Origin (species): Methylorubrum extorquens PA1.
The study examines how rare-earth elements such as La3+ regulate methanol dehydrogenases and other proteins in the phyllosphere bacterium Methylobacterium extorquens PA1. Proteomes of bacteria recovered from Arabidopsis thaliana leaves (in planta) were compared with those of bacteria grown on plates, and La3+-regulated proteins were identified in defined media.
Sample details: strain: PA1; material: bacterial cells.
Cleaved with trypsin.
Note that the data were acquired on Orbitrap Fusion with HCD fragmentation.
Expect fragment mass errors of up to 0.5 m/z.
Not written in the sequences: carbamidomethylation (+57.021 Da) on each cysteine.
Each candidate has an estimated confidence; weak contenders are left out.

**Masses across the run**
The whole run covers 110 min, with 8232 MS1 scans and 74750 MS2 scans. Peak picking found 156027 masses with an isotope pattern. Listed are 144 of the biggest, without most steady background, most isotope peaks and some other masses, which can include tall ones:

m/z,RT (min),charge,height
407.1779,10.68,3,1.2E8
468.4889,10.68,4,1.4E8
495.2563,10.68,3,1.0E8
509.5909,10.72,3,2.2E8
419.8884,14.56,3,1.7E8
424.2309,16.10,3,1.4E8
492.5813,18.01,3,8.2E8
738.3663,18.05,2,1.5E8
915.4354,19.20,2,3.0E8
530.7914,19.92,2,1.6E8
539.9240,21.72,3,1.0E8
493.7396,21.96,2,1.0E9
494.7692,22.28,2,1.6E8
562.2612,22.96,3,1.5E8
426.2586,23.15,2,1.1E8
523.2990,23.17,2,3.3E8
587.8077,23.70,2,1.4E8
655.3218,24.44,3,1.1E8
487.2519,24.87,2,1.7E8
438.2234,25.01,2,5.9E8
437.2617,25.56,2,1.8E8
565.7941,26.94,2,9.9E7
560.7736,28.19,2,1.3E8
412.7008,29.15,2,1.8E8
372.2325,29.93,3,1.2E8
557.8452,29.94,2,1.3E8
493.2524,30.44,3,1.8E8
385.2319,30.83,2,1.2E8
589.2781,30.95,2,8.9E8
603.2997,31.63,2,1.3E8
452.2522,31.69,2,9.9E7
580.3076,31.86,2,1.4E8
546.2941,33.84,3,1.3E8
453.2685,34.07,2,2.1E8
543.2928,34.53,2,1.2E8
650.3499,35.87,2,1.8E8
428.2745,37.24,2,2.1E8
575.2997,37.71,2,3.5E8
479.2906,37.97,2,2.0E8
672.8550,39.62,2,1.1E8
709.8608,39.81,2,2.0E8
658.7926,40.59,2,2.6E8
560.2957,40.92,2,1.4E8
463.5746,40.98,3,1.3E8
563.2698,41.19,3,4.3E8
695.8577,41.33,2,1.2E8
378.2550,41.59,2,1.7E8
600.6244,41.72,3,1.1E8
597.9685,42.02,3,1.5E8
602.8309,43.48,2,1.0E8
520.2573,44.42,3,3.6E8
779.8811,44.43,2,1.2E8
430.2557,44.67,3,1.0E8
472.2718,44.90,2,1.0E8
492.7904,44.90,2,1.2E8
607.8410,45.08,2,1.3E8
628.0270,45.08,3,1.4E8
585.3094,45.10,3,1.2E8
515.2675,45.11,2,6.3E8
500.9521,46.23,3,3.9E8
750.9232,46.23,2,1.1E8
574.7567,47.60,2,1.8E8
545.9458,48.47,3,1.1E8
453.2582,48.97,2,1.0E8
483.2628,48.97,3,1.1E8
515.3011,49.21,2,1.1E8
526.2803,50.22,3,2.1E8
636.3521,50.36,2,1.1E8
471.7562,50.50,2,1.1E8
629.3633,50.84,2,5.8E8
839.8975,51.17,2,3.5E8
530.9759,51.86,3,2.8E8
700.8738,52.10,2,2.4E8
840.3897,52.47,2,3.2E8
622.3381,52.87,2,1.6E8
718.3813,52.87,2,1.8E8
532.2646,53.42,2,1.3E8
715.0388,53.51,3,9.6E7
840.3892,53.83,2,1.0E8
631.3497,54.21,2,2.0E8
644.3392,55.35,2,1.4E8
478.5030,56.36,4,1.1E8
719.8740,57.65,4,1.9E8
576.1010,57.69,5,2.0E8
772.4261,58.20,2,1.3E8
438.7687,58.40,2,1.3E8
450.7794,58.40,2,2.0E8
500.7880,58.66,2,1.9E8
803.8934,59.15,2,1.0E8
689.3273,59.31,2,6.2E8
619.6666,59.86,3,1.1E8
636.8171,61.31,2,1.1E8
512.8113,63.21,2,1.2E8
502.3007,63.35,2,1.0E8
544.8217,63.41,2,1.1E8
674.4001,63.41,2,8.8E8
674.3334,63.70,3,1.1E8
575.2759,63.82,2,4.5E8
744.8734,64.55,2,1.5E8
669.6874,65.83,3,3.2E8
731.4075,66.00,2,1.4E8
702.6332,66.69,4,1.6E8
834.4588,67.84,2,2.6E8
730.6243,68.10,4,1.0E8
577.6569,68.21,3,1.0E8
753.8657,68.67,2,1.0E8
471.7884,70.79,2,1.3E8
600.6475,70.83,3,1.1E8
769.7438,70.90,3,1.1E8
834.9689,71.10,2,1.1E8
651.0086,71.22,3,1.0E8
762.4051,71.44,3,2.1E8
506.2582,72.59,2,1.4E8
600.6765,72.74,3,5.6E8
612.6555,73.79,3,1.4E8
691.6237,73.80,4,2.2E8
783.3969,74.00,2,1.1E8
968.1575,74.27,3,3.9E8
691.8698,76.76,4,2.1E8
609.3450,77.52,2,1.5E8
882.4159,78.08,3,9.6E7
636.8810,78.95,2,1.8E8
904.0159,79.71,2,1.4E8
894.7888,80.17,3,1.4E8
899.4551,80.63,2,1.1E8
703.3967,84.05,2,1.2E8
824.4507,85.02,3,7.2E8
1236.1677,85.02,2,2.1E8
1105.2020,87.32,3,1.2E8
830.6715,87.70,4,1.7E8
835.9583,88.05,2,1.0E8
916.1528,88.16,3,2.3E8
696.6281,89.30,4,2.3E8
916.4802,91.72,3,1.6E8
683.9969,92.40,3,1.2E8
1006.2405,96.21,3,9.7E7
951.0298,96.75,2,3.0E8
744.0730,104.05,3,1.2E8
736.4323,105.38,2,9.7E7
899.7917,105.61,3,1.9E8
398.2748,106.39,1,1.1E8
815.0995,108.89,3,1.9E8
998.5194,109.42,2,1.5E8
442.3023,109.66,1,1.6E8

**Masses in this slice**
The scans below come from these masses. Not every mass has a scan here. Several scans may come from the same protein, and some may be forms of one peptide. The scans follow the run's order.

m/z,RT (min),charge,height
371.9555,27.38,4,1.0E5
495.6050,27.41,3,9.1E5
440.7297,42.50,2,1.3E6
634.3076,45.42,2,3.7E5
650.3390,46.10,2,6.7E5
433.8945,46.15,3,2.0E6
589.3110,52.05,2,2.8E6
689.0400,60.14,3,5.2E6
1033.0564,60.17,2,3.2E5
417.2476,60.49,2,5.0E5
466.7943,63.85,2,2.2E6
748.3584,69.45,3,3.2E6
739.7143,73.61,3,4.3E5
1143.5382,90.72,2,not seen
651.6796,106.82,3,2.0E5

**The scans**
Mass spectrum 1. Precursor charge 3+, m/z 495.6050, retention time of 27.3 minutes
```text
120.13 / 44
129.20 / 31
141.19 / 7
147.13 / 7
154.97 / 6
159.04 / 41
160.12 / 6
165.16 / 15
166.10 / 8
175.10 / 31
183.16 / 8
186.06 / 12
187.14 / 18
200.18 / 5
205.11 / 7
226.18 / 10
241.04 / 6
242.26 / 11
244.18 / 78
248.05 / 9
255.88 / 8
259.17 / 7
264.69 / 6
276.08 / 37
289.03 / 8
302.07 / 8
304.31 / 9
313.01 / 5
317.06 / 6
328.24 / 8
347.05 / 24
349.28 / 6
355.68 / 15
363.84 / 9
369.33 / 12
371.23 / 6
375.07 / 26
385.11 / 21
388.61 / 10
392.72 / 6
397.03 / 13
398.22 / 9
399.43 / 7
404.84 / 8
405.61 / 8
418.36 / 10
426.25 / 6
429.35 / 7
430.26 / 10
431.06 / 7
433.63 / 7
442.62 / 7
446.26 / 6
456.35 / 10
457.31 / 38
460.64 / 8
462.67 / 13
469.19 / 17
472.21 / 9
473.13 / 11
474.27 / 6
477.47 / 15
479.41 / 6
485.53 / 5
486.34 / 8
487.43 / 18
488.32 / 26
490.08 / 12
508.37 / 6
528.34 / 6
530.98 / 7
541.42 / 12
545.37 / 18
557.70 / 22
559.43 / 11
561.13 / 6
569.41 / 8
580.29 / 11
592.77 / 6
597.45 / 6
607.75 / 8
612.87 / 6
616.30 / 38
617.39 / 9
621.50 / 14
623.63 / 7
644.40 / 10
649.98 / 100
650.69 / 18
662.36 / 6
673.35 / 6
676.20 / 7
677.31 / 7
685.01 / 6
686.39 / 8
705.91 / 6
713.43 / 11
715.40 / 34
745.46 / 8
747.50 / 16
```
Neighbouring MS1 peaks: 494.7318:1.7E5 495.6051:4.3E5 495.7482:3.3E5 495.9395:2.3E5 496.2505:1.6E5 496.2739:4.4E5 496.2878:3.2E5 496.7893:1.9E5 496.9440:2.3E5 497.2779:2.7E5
Rank 1: DAGKRPIMGAIAER
Confidence in the match: firm
Peak identities: y1 175.10, y2 304.31, y3 375.07, y4 488.32, y5 559.43, y6 616.30, y7 747.50, y10²⁺ 557.70, y11²⁺ 621.50, y12²⁺ 649.98, y13³⁺ 457.31, b2 187.14, b3 244.18, b5 528.34, b3-H2O 226.18, a2 159.04, y6+i 617.39

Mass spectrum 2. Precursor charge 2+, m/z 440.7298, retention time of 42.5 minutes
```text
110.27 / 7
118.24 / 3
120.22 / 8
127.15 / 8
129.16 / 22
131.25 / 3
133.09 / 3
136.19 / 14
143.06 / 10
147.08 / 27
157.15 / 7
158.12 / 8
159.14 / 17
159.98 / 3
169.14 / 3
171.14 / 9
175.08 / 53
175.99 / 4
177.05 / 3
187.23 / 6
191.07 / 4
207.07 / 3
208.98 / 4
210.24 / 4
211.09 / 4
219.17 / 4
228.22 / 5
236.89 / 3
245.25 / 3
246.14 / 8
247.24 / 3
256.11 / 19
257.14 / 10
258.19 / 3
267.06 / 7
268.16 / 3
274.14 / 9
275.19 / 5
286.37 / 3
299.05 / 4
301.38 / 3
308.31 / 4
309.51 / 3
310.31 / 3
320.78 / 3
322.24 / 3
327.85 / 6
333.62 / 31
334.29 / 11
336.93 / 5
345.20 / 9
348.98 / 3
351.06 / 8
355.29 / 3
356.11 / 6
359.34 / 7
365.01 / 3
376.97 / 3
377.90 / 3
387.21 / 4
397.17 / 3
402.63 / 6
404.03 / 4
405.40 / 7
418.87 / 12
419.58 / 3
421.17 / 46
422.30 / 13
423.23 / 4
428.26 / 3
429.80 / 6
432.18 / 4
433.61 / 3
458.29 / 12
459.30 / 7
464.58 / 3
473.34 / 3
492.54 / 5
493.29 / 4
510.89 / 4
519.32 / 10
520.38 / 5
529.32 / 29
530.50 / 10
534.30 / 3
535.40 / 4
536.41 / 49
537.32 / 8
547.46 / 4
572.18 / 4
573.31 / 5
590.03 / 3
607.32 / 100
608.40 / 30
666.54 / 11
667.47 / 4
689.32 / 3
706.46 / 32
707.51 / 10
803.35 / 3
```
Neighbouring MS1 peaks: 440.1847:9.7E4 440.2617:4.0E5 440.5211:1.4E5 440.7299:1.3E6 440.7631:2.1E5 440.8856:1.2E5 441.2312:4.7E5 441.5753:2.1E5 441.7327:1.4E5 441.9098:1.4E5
Rank 1: SSVADFVR
Confidence in the match: firm
Peak identities: y3 421.17, y4 536.41, y5 607.32, y6 706.46, b4 345.20, y4-NH3 519.32, b3-H2O 256.11, a2 147.08, a3 246.14, y1 or b2 175.08, b3 or y2 274.14, imm F 120.22, y3+i 422.30, y4+i 537.32, y5+i 608.40, y6+i 707.51

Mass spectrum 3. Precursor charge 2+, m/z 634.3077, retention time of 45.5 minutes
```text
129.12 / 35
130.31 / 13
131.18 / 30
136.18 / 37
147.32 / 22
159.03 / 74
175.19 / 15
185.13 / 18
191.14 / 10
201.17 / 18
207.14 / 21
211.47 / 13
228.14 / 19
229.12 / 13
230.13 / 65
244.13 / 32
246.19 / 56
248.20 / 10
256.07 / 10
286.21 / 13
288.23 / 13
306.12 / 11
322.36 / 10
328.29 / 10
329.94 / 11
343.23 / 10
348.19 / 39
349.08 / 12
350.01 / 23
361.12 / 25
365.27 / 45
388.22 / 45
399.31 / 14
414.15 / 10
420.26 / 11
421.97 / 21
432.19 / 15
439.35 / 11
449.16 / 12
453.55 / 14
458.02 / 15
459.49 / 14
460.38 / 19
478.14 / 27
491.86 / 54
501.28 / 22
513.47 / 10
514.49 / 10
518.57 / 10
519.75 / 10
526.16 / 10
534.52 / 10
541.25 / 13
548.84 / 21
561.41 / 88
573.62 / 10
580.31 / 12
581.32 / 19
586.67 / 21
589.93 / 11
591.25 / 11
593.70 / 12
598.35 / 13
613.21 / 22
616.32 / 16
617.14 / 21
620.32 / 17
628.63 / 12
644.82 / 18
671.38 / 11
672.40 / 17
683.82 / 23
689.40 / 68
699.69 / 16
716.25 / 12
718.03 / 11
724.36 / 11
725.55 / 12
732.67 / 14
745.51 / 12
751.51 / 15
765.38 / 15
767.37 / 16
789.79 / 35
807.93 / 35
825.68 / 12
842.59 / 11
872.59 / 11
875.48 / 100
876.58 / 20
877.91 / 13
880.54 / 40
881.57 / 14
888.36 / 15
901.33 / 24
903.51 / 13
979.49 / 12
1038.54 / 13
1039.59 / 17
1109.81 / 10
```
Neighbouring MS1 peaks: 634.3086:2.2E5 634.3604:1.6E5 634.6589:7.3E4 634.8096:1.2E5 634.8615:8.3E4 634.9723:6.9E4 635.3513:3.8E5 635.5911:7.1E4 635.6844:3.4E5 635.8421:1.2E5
Rank 1: SAAYWQTVDAR
Confidence in the match: firm
Peak identities: y1 175.19, y2 246.19, y3 361.12, y4 460.38, y5 561.41, y6 689.40, y7 875.48, y8 1038.54, b3 230.13, y2-H2O 228.14, y3-H2O 343.23, y6-H2O 671.38, y6-NH3 672.40, a2 131.18, imm Y 136.18, y7+i 876.58

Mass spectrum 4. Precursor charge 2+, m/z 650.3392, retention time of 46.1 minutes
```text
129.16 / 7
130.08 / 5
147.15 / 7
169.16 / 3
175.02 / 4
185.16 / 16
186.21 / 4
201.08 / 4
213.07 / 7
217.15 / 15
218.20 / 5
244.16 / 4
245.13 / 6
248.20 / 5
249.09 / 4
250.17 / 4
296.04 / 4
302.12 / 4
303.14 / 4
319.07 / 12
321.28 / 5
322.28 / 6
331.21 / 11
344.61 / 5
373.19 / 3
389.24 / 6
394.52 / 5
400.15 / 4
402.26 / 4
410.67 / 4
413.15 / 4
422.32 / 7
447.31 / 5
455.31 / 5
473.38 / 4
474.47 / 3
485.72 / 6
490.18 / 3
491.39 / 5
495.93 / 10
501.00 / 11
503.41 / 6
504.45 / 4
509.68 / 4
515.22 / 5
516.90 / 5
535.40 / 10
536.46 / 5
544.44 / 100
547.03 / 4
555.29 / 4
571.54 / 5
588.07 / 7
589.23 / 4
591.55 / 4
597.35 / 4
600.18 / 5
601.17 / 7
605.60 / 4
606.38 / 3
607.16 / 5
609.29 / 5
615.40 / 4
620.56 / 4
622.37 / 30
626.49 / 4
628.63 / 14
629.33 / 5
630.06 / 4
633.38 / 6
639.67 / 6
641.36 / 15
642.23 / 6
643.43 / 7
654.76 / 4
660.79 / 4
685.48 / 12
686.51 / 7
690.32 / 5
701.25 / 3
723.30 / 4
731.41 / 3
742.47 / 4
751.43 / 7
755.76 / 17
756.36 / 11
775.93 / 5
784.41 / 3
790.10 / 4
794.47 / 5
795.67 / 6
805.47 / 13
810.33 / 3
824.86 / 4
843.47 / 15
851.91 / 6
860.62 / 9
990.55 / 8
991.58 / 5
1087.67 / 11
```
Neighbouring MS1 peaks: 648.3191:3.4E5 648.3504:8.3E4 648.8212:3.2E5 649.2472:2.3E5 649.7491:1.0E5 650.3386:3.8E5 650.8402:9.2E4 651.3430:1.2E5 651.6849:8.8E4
Rank 1: VLPFSDHDTLR
Confidence in the match: firm
Peak identities: y3 389.24, y6 756.36, y7 843.47, y8 990.55, y8²⁺ 495.93, y9 1087.67, y9-H2O²⁺ 535.40, a2 185.16, b5 or y9²⁺ 544.44, y8+i 991.58

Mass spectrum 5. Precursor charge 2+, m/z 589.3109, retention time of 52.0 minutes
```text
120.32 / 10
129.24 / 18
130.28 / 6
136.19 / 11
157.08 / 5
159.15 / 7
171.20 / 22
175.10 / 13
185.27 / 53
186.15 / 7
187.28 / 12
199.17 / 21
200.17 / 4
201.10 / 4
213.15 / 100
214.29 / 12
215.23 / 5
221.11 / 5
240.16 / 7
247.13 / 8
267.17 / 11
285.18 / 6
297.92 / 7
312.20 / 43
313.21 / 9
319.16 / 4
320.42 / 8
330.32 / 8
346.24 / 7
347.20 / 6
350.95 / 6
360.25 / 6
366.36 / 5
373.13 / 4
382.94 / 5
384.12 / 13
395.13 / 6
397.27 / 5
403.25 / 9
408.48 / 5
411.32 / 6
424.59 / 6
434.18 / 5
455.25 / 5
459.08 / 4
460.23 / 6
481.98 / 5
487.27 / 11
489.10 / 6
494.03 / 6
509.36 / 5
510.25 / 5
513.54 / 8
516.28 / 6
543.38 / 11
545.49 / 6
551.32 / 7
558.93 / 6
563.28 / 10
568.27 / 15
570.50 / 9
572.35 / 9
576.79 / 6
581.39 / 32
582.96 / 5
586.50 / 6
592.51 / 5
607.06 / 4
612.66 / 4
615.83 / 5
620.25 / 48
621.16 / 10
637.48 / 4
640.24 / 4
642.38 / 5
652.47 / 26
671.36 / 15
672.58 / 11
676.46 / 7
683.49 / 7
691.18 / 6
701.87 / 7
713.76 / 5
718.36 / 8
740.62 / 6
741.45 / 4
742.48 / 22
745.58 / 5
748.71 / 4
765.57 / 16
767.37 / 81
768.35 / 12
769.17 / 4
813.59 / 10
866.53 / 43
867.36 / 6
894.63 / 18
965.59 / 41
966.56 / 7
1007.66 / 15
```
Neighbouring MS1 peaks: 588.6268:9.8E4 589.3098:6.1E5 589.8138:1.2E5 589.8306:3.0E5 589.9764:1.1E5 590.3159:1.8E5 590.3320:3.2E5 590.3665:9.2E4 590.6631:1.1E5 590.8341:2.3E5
Rank 1: LVVVFGCGGNR
Confidence in the match: firm
Peak identities: y1 175.10, y3 346.24, y4 403.25, y5 563.28, y6 620.25, y7 767.37, y7²⁺ 384.12, y8 866.53, y9 965.59, b2 213.15, b3 312.20, b4 411.32, y1-H2O 157.08, a2 185.27, y6+i 621.16, y7+i 768.35, y8+i 867.36, y9+i 966.56

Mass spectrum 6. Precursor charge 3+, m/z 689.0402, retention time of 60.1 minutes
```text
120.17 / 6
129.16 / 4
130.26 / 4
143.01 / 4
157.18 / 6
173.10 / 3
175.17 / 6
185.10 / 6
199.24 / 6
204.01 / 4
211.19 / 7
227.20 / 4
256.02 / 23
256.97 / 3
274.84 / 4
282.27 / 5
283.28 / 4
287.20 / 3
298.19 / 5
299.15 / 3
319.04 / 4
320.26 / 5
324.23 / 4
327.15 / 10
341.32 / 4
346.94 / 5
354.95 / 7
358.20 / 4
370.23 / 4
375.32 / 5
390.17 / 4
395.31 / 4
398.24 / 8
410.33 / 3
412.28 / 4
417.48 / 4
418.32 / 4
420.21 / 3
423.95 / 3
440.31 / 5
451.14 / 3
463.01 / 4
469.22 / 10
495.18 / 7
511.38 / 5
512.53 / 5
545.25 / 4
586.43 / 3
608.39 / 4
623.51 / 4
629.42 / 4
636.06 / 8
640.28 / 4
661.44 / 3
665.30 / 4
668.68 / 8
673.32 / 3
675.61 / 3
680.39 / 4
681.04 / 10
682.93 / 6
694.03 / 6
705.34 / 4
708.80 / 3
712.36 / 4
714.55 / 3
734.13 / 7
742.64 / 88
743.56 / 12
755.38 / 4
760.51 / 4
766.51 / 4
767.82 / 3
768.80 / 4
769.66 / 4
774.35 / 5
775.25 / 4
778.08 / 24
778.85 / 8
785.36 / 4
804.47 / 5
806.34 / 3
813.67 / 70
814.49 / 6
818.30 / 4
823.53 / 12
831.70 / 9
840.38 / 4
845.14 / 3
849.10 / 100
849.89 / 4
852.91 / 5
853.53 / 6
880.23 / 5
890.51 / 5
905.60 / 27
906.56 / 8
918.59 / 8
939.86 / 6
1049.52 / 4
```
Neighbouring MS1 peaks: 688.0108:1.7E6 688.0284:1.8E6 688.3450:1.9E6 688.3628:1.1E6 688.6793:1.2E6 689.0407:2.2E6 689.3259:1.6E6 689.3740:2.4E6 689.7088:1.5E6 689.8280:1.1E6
Rank 1: AAILAAAPGAEEIGDRAEAIR
Confidence in the match: firm
Peak identities: y1 175.17, y14²⁺ 742.64, y15²⁺ 778.08, y16²⁺ 813.67, y17²⁺ 849.10, y18²⁺ 905.60, b2 143.01, b3 256.02, b5 440.31, b6 511.38, b11²⁺ 469.22, b11-H2O 918.59

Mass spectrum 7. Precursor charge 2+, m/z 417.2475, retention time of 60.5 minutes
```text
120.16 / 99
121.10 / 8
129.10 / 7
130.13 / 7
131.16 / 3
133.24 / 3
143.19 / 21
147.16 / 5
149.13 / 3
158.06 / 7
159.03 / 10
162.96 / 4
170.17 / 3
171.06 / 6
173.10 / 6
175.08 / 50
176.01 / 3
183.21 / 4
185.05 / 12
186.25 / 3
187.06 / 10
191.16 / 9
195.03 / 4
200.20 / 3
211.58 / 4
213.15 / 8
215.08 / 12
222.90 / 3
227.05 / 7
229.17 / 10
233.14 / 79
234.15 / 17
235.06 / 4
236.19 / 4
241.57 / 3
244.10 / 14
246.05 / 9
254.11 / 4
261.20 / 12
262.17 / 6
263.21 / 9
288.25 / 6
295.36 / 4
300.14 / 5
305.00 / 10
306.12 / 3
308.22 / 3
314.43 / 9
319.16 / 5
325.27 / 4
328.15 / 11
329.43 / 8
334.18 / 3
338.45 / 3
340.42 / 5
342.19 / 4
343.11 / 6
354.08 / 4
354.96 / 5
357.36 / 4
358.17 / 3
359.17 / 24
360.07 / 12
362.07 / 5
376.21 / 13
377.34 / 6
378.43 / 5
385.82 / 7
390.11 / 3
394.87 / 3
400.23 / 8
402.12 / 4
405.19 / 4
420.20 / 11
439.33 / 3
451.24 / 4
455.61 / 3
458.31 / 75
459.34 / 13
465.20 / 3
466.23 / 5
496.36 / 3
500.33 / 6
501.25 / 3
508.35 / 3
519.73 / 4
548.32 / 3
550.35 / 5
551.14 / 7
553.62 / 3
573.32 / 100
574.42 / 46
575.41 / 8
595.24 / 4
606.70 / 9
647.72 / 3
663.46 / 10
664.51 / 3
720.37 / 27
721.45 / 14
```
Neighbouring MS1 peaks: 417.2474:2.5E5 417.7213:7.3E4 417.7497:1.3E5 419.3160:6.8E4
Rank 1: LFDVLAR
Confidence in the match: firm
Peak identities: y1 175.08, y2 246.05, y3 359.17, y4 458.31, y5 573.32, y6 720.37, b2 261.20, b3 376.21, y1-NH3 158.06, y3-NH3 342.19, a2 233.14, imm F 120.16, y4+i 459.34, y5+i 574.42, y6+i 721.45

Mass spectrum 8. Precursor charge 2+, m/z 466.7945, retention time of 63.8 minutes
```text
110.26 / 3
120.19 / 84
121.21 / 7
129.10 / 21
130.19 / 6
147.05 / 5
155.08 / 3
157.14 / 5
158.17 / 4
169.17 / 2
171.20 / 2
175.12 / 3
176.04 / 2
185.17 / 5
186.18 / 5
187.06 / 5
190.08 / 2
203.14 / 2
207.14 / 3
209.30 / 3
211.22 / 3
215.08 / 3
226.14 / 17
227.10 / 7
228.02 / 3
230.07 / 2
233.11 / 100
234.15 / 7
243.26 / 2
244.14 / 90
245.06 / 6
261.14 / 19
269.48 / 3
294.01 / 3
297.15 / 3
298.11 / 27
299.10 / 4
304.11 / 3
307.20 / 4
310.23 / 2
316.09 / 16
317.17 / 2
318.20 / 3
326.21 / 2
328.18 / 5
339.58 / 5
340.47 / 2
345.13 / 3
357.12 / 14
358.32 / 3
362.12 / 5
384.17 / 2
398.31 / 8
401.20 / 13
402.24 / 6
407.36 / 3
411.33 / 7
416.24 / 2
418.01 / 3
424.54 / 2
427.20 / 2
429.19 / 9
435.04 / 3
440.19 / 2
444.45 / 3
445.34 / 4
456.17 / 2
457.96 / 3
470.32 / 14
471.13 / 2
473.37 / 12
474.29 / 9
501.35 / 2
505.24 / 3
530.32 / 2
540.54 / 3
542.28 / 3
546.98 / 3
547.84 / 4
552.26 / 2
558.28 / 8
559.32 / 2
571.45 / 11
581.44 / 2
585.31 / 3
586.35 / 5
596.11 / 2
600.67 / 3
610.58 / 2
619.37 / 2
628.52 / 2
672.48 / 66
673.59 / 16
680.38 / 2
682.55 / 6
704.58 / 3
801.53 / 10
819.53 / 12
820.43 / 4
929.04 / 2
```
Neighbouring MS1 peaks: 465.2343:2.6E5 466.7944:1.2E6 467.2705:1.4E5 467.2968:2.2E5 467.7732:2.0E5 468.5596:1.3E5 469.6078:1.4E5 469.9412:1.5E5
Rank 1: LFTTLLPK
Confidence in the match: firm
Peak identities: y1 147.05, y2 244.14, y3 357.12, y4 470.32, y5 571.45, y6 672.48, y7 819.53, b2 261.14, b3 362.12, y1-H2O 129.10, y2-H2O 226.14, y7-H2O 801.53, y7-H2O²⁺ 401.20, b4-H2O 445.34, b5-H2O 558.28, a2 233.11, imm F 120.19, y4+i 471.13, b5-H2O+i 559.32, y6+i 673.59, y7+i 820.43

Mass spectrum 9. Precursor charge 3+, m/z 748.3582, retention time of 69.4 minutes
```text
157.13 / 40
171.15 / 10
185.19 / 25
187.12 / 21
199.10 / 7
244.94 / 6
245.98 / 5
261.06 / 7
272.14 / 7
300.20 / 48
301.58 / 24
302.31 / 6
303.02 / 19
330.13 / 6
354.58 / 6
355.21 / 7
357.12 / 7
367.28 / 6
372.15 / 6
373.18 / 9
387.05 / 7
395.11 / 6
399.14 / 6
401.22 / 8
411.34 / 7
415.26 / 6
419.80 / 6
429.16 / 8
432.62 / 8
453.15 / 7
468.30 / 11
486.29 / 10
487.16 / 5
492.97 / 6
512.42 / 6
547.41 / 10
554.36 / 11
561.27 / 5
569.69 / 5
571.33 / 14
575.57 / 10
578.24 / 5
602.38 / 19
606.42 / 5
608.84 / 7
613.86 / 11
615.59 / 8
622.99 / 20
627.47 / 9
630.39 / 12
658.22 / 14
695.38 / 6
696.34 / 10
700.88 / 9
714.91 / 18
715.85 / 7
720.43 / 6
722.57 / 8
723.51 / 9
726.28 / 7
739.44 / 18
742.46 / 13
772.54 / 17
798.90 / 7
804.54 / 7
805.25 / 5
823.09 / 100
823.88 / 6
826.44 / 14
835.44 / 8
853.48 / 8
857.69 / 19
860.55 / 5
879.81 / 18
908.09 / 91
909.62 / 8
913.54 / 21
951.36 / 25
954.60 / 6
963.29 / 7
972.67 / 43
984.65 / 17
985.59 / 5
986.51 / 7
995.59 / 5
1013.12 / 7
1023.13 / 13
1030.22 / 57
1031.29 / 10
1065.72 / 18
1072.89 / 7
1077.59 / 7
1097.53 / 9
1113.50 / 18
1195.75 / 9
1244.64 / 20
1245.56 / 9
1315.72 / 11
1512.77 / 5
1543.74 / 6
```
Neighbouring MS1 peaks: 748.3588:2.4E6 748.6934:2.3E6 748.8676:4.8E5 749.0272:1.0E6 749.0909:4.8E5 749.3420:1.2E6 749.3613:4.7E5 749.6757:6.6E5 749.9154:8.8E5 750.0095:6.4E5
Rank 1: LADEGITDLAMEASSHGIEQR
Confidence in the match: firm
Peak identities: y5 602.38, y6 739.44, y7 826.44, y8 913.54, y9 984.65, y9²⁺ 492.97, y10 1113.50, y11 1244.64, y11²⁺ 622.99, y12 1315.72, y12²⁺ 658.22, y13²⁺ 714.91, y14 1543.74, y14²⁺ 772.54, y15²⁺ 823.09, y16²⁺ 879.81, y17²⁺ 908.09, y18²⁺ 972.67, y19²⁺ 1030.22, y20²⁺ 1065.72, b2 185.19, b3 300.20, b4 429.16, b5 486.29, b12²⁺ 630.39, y3-NH3 415.26, y11-H2O²⁺ 613.86, b5-H2O 468.30, a3 272.14, a4 401.22, a6 571.33, y1-H2O or a2 157.13, prec-H2O³⁺ 742.46, y9+i 985.59, y11+i 1245.56

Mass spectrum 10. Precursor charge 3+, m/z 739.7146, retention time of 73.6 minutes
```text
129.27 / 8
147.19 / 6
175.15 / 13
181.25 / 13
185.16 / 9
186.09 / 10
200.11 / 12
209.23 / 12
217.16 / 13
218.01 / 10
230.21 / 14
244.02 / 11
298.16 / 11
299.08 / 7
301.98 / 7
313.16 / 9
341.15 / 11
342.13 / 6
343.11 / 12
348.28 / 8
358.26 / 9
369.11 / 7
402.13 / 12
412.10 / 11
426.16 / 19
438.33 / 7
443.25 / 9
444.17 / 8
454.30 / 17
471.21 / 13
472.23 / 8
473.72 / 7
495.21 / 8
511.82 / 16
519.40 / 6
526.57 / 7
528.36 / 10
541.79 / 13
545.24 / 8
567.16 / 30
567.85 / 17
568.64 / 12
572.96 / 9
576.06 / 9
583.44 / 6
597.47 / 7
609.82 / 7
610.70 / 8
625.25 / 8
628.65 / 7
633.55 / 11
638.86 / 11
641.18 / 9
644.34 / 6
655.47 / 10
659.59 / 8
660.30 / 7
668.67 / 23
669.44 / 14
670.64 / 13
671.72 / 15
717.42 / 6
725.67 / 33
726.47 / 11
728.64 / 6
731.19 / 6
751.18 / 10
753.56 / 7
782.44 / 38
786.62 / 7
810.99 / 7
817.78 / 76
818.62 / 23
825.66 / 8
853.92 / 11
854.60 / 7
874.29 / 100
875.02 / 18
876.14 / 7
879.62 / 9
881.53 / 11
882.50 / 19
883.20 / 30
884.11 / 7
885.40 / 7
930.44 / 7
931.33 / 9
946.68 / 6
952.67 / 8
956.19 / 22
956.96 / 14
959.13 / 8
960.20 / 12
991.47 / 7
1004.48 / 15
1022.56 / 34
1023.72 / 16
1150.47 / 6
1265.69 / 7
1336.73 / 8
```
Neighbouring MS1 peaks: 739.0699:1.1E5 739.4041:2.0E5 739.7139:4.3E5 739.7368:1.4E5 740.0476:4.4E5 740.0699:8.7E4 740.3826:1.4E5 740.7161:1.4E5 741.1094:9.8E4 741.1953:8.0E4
Rank 1: AGDNILALLADQPEHQEQVR
Confidence in the match: firm
Peak identities: y1 175.15, y3 402.13, y8 1022.56, y8²⁺ 511.82, y9 1150.47, y9²⁺ 576.06, y10 1265.69, y10²⁺ 633.55, y11 1336.73, y11²⁺ 668.67, y12²⁺ 725.67, y14²⁺ 817.78, y15²⁺ 874.29, y16²⁺ 930.44, b3 244.02, b4 358.26, b5 471.21, b7 655.47, b9 881.53, b10 952.67, y8-H2O 1004.48, b4-NH3 341.15, b6-NH3 567.16, a5 443.25, y8+i 1023.72

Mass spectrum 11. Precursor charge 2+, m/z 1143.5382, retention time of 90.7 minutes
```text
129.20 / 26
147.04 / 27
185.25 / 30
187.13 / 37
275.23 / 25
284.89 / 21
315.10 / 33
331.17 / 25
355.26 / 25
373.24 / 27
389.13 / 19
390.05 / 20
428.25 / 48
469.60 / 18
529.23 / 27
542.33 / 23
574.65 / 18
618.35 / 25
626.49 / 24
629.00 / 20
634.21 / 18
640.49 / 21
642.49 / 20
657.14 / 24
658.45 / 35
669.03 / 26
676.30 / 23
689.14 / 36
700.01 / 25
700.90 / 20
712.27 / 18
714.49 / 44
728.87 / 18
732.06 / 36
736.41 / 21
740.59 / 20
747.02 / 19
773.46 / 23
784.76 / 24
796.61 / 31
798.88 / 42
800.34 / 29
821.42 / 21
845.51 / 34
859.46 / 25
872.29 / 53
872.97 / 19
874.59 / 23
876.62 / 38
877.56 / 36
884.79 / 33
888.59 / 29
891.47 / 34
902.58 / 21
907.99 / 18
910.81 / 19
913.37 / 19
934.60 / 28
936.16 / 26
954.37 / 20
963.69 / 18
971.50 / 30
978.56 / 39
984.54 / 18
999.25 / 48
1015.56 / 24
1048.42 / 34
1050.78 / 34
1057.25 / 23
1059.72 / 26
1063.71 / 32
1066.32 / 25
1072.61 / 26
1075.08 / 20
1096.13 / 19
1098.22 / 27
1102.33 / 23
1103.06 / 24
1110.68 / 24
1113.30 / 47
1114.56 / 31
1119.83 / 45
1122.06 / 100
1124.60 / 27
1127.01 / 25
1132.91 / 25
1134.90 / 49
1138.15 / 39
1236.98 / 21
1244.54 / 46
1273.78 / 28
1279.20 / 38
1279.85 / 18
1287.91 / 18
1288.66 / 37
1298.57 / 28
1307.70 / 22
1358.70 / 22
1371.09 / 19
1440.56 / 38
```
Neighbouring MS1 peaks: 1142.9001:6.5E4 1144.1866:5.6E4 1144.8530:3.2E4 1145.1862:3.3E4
Rank 1: [Carbamyl]-LADEGITDLAMEASSHGIEQR
Confidence in the match: speculative
Peak identities: y8 913.37, y9 984.54, y10 1113.30, y11 1244.54, y12²⁺ 658.45, y17²⁺ 907.99, b5 529.23, b6 642.49, b9 971.50, y12-NH3 1298.57, a1 129.20, a3 315.10, prec-H2O²⁺ 1134.90

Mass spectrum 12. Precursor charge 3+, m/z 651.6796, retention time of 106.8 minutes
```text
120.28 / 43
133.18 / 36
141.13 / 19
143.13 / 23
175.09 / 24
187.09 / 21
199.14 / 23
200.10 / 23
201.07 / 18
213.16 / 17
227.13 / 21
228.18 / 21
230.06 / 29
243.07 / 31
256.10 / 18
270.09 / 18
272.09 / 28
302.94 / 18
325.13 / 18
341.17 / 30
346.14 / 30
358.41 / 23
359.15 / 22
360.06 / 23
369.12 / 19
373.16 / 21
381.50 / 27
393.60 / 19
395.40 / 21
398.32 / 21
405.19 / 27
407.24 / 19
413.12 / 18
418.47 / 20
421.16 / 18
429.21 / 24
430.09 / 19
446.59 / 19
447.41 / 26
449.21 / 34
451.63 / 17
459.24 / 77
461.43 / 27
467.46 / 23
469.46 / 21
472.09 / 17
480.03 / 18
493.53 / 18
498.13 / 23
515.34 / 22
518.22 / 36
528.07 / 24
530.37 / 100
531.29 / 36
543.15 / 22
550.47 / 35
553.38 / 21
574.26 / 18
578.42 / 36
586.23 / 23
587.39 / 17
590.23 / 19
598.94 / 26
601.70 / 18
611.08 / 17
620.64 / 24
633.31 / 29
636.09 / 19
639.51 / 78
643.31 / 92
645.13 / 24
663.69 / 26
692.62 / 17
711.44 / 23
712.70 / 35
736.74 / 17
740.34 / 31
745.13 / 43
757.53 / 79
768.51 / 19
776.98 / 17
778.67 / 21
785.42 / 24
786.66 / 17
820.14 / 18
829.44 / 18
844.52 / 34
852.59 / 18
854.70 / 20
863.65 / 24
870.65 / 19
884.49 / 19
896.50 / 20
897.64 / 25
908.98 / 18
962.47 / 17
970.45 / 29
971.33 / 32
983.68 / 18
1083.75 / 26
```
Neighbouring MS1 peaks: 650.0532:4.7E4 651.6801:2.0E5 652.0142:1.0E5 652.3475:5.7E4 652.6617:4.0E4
Rank 1: ADPNQLEMALLNLAVNAR
Confidence in the match: firm
Peak identities: y1 175.09, y3 360.06, y4 459.24, y5 530.37, y6 643.31, y7 757.53, y8 870.65, y9 983.68, y10²⁺ 528.07, y14²⁺ 778.67, b2 187.09, b4 398.32, b6 639.51, b7 768.51, b9 970.45, b11²⁺ 598.94, b13²⁺ 712.70, b16²⁺ 854.70, y8-H2O 852.59, a3 256.10, y5+i 531.29

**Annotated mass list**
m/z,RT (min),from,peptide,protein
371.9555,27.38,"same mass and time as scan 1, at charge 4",DAGKRPIMGAIAER,murE
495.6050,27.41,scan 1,DAGKRPIMGAIAER,murE
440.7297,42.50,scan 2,SSVADFVR,murE
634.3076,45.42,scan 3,SAAYWQTVDAR,histidine kinase (A0AAX3WJ83)
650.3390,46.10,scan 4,VLPFSDHDTLR,murE
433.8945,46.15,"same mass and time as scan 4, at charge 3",VLPFSDHDTLR,murE
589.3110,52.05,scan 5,LVVVFGCGGNR,murE
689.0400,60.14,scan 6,AAILAAAPGAEEIGDRAEAIR,murE
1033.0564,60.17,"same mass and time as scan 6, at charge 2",AAILAAAPGAEEIGDRAEAIR,murE
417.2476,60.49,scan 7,LFDVLAR,histidine kinase (A0AAX3WJ83)
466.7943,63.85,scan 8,LFTTLLPK,murE
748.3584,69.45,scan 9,LADEGITDLAMEASSHGIEQR,murE
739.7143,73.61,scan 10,AGDNILALLADQPEHQEQVR,histidine kinase (A0AAX3WJ83)
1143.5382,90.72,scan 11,[Carbamyl]-LADEGITDLAMEASSHGIEQR (only a guess),"murE, if the peptide is right"
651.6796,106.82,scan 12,ADPNQLEMALLNLAVNAR,histidine kinase (A0AAX3WJ83)

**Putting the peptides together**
- Scans 1, 2, 4, 5, 6, 8 and 9: 7 peptides of UDP-N-acetylmuramoyl-L-alanyl-D-glutamate--2,6-diaminopimelate ligase (murE, A0AAX3WGY6, Methylorubrum extorquens). These scans cover residues 119-126, 170-190, 226-233, 383-407, 429-449 and 478-488 of its 496 residues. Scan 11 may belong here too.
- Scans 3, 7, 10 and 12: 4 peptides of histidine kinase (KEC54_07655, A0AAX3WJ83, Methylorubrum extorquens). These scans cover residues 368-378, 454-460, 706-725 and 909-926 of its 1164 residues.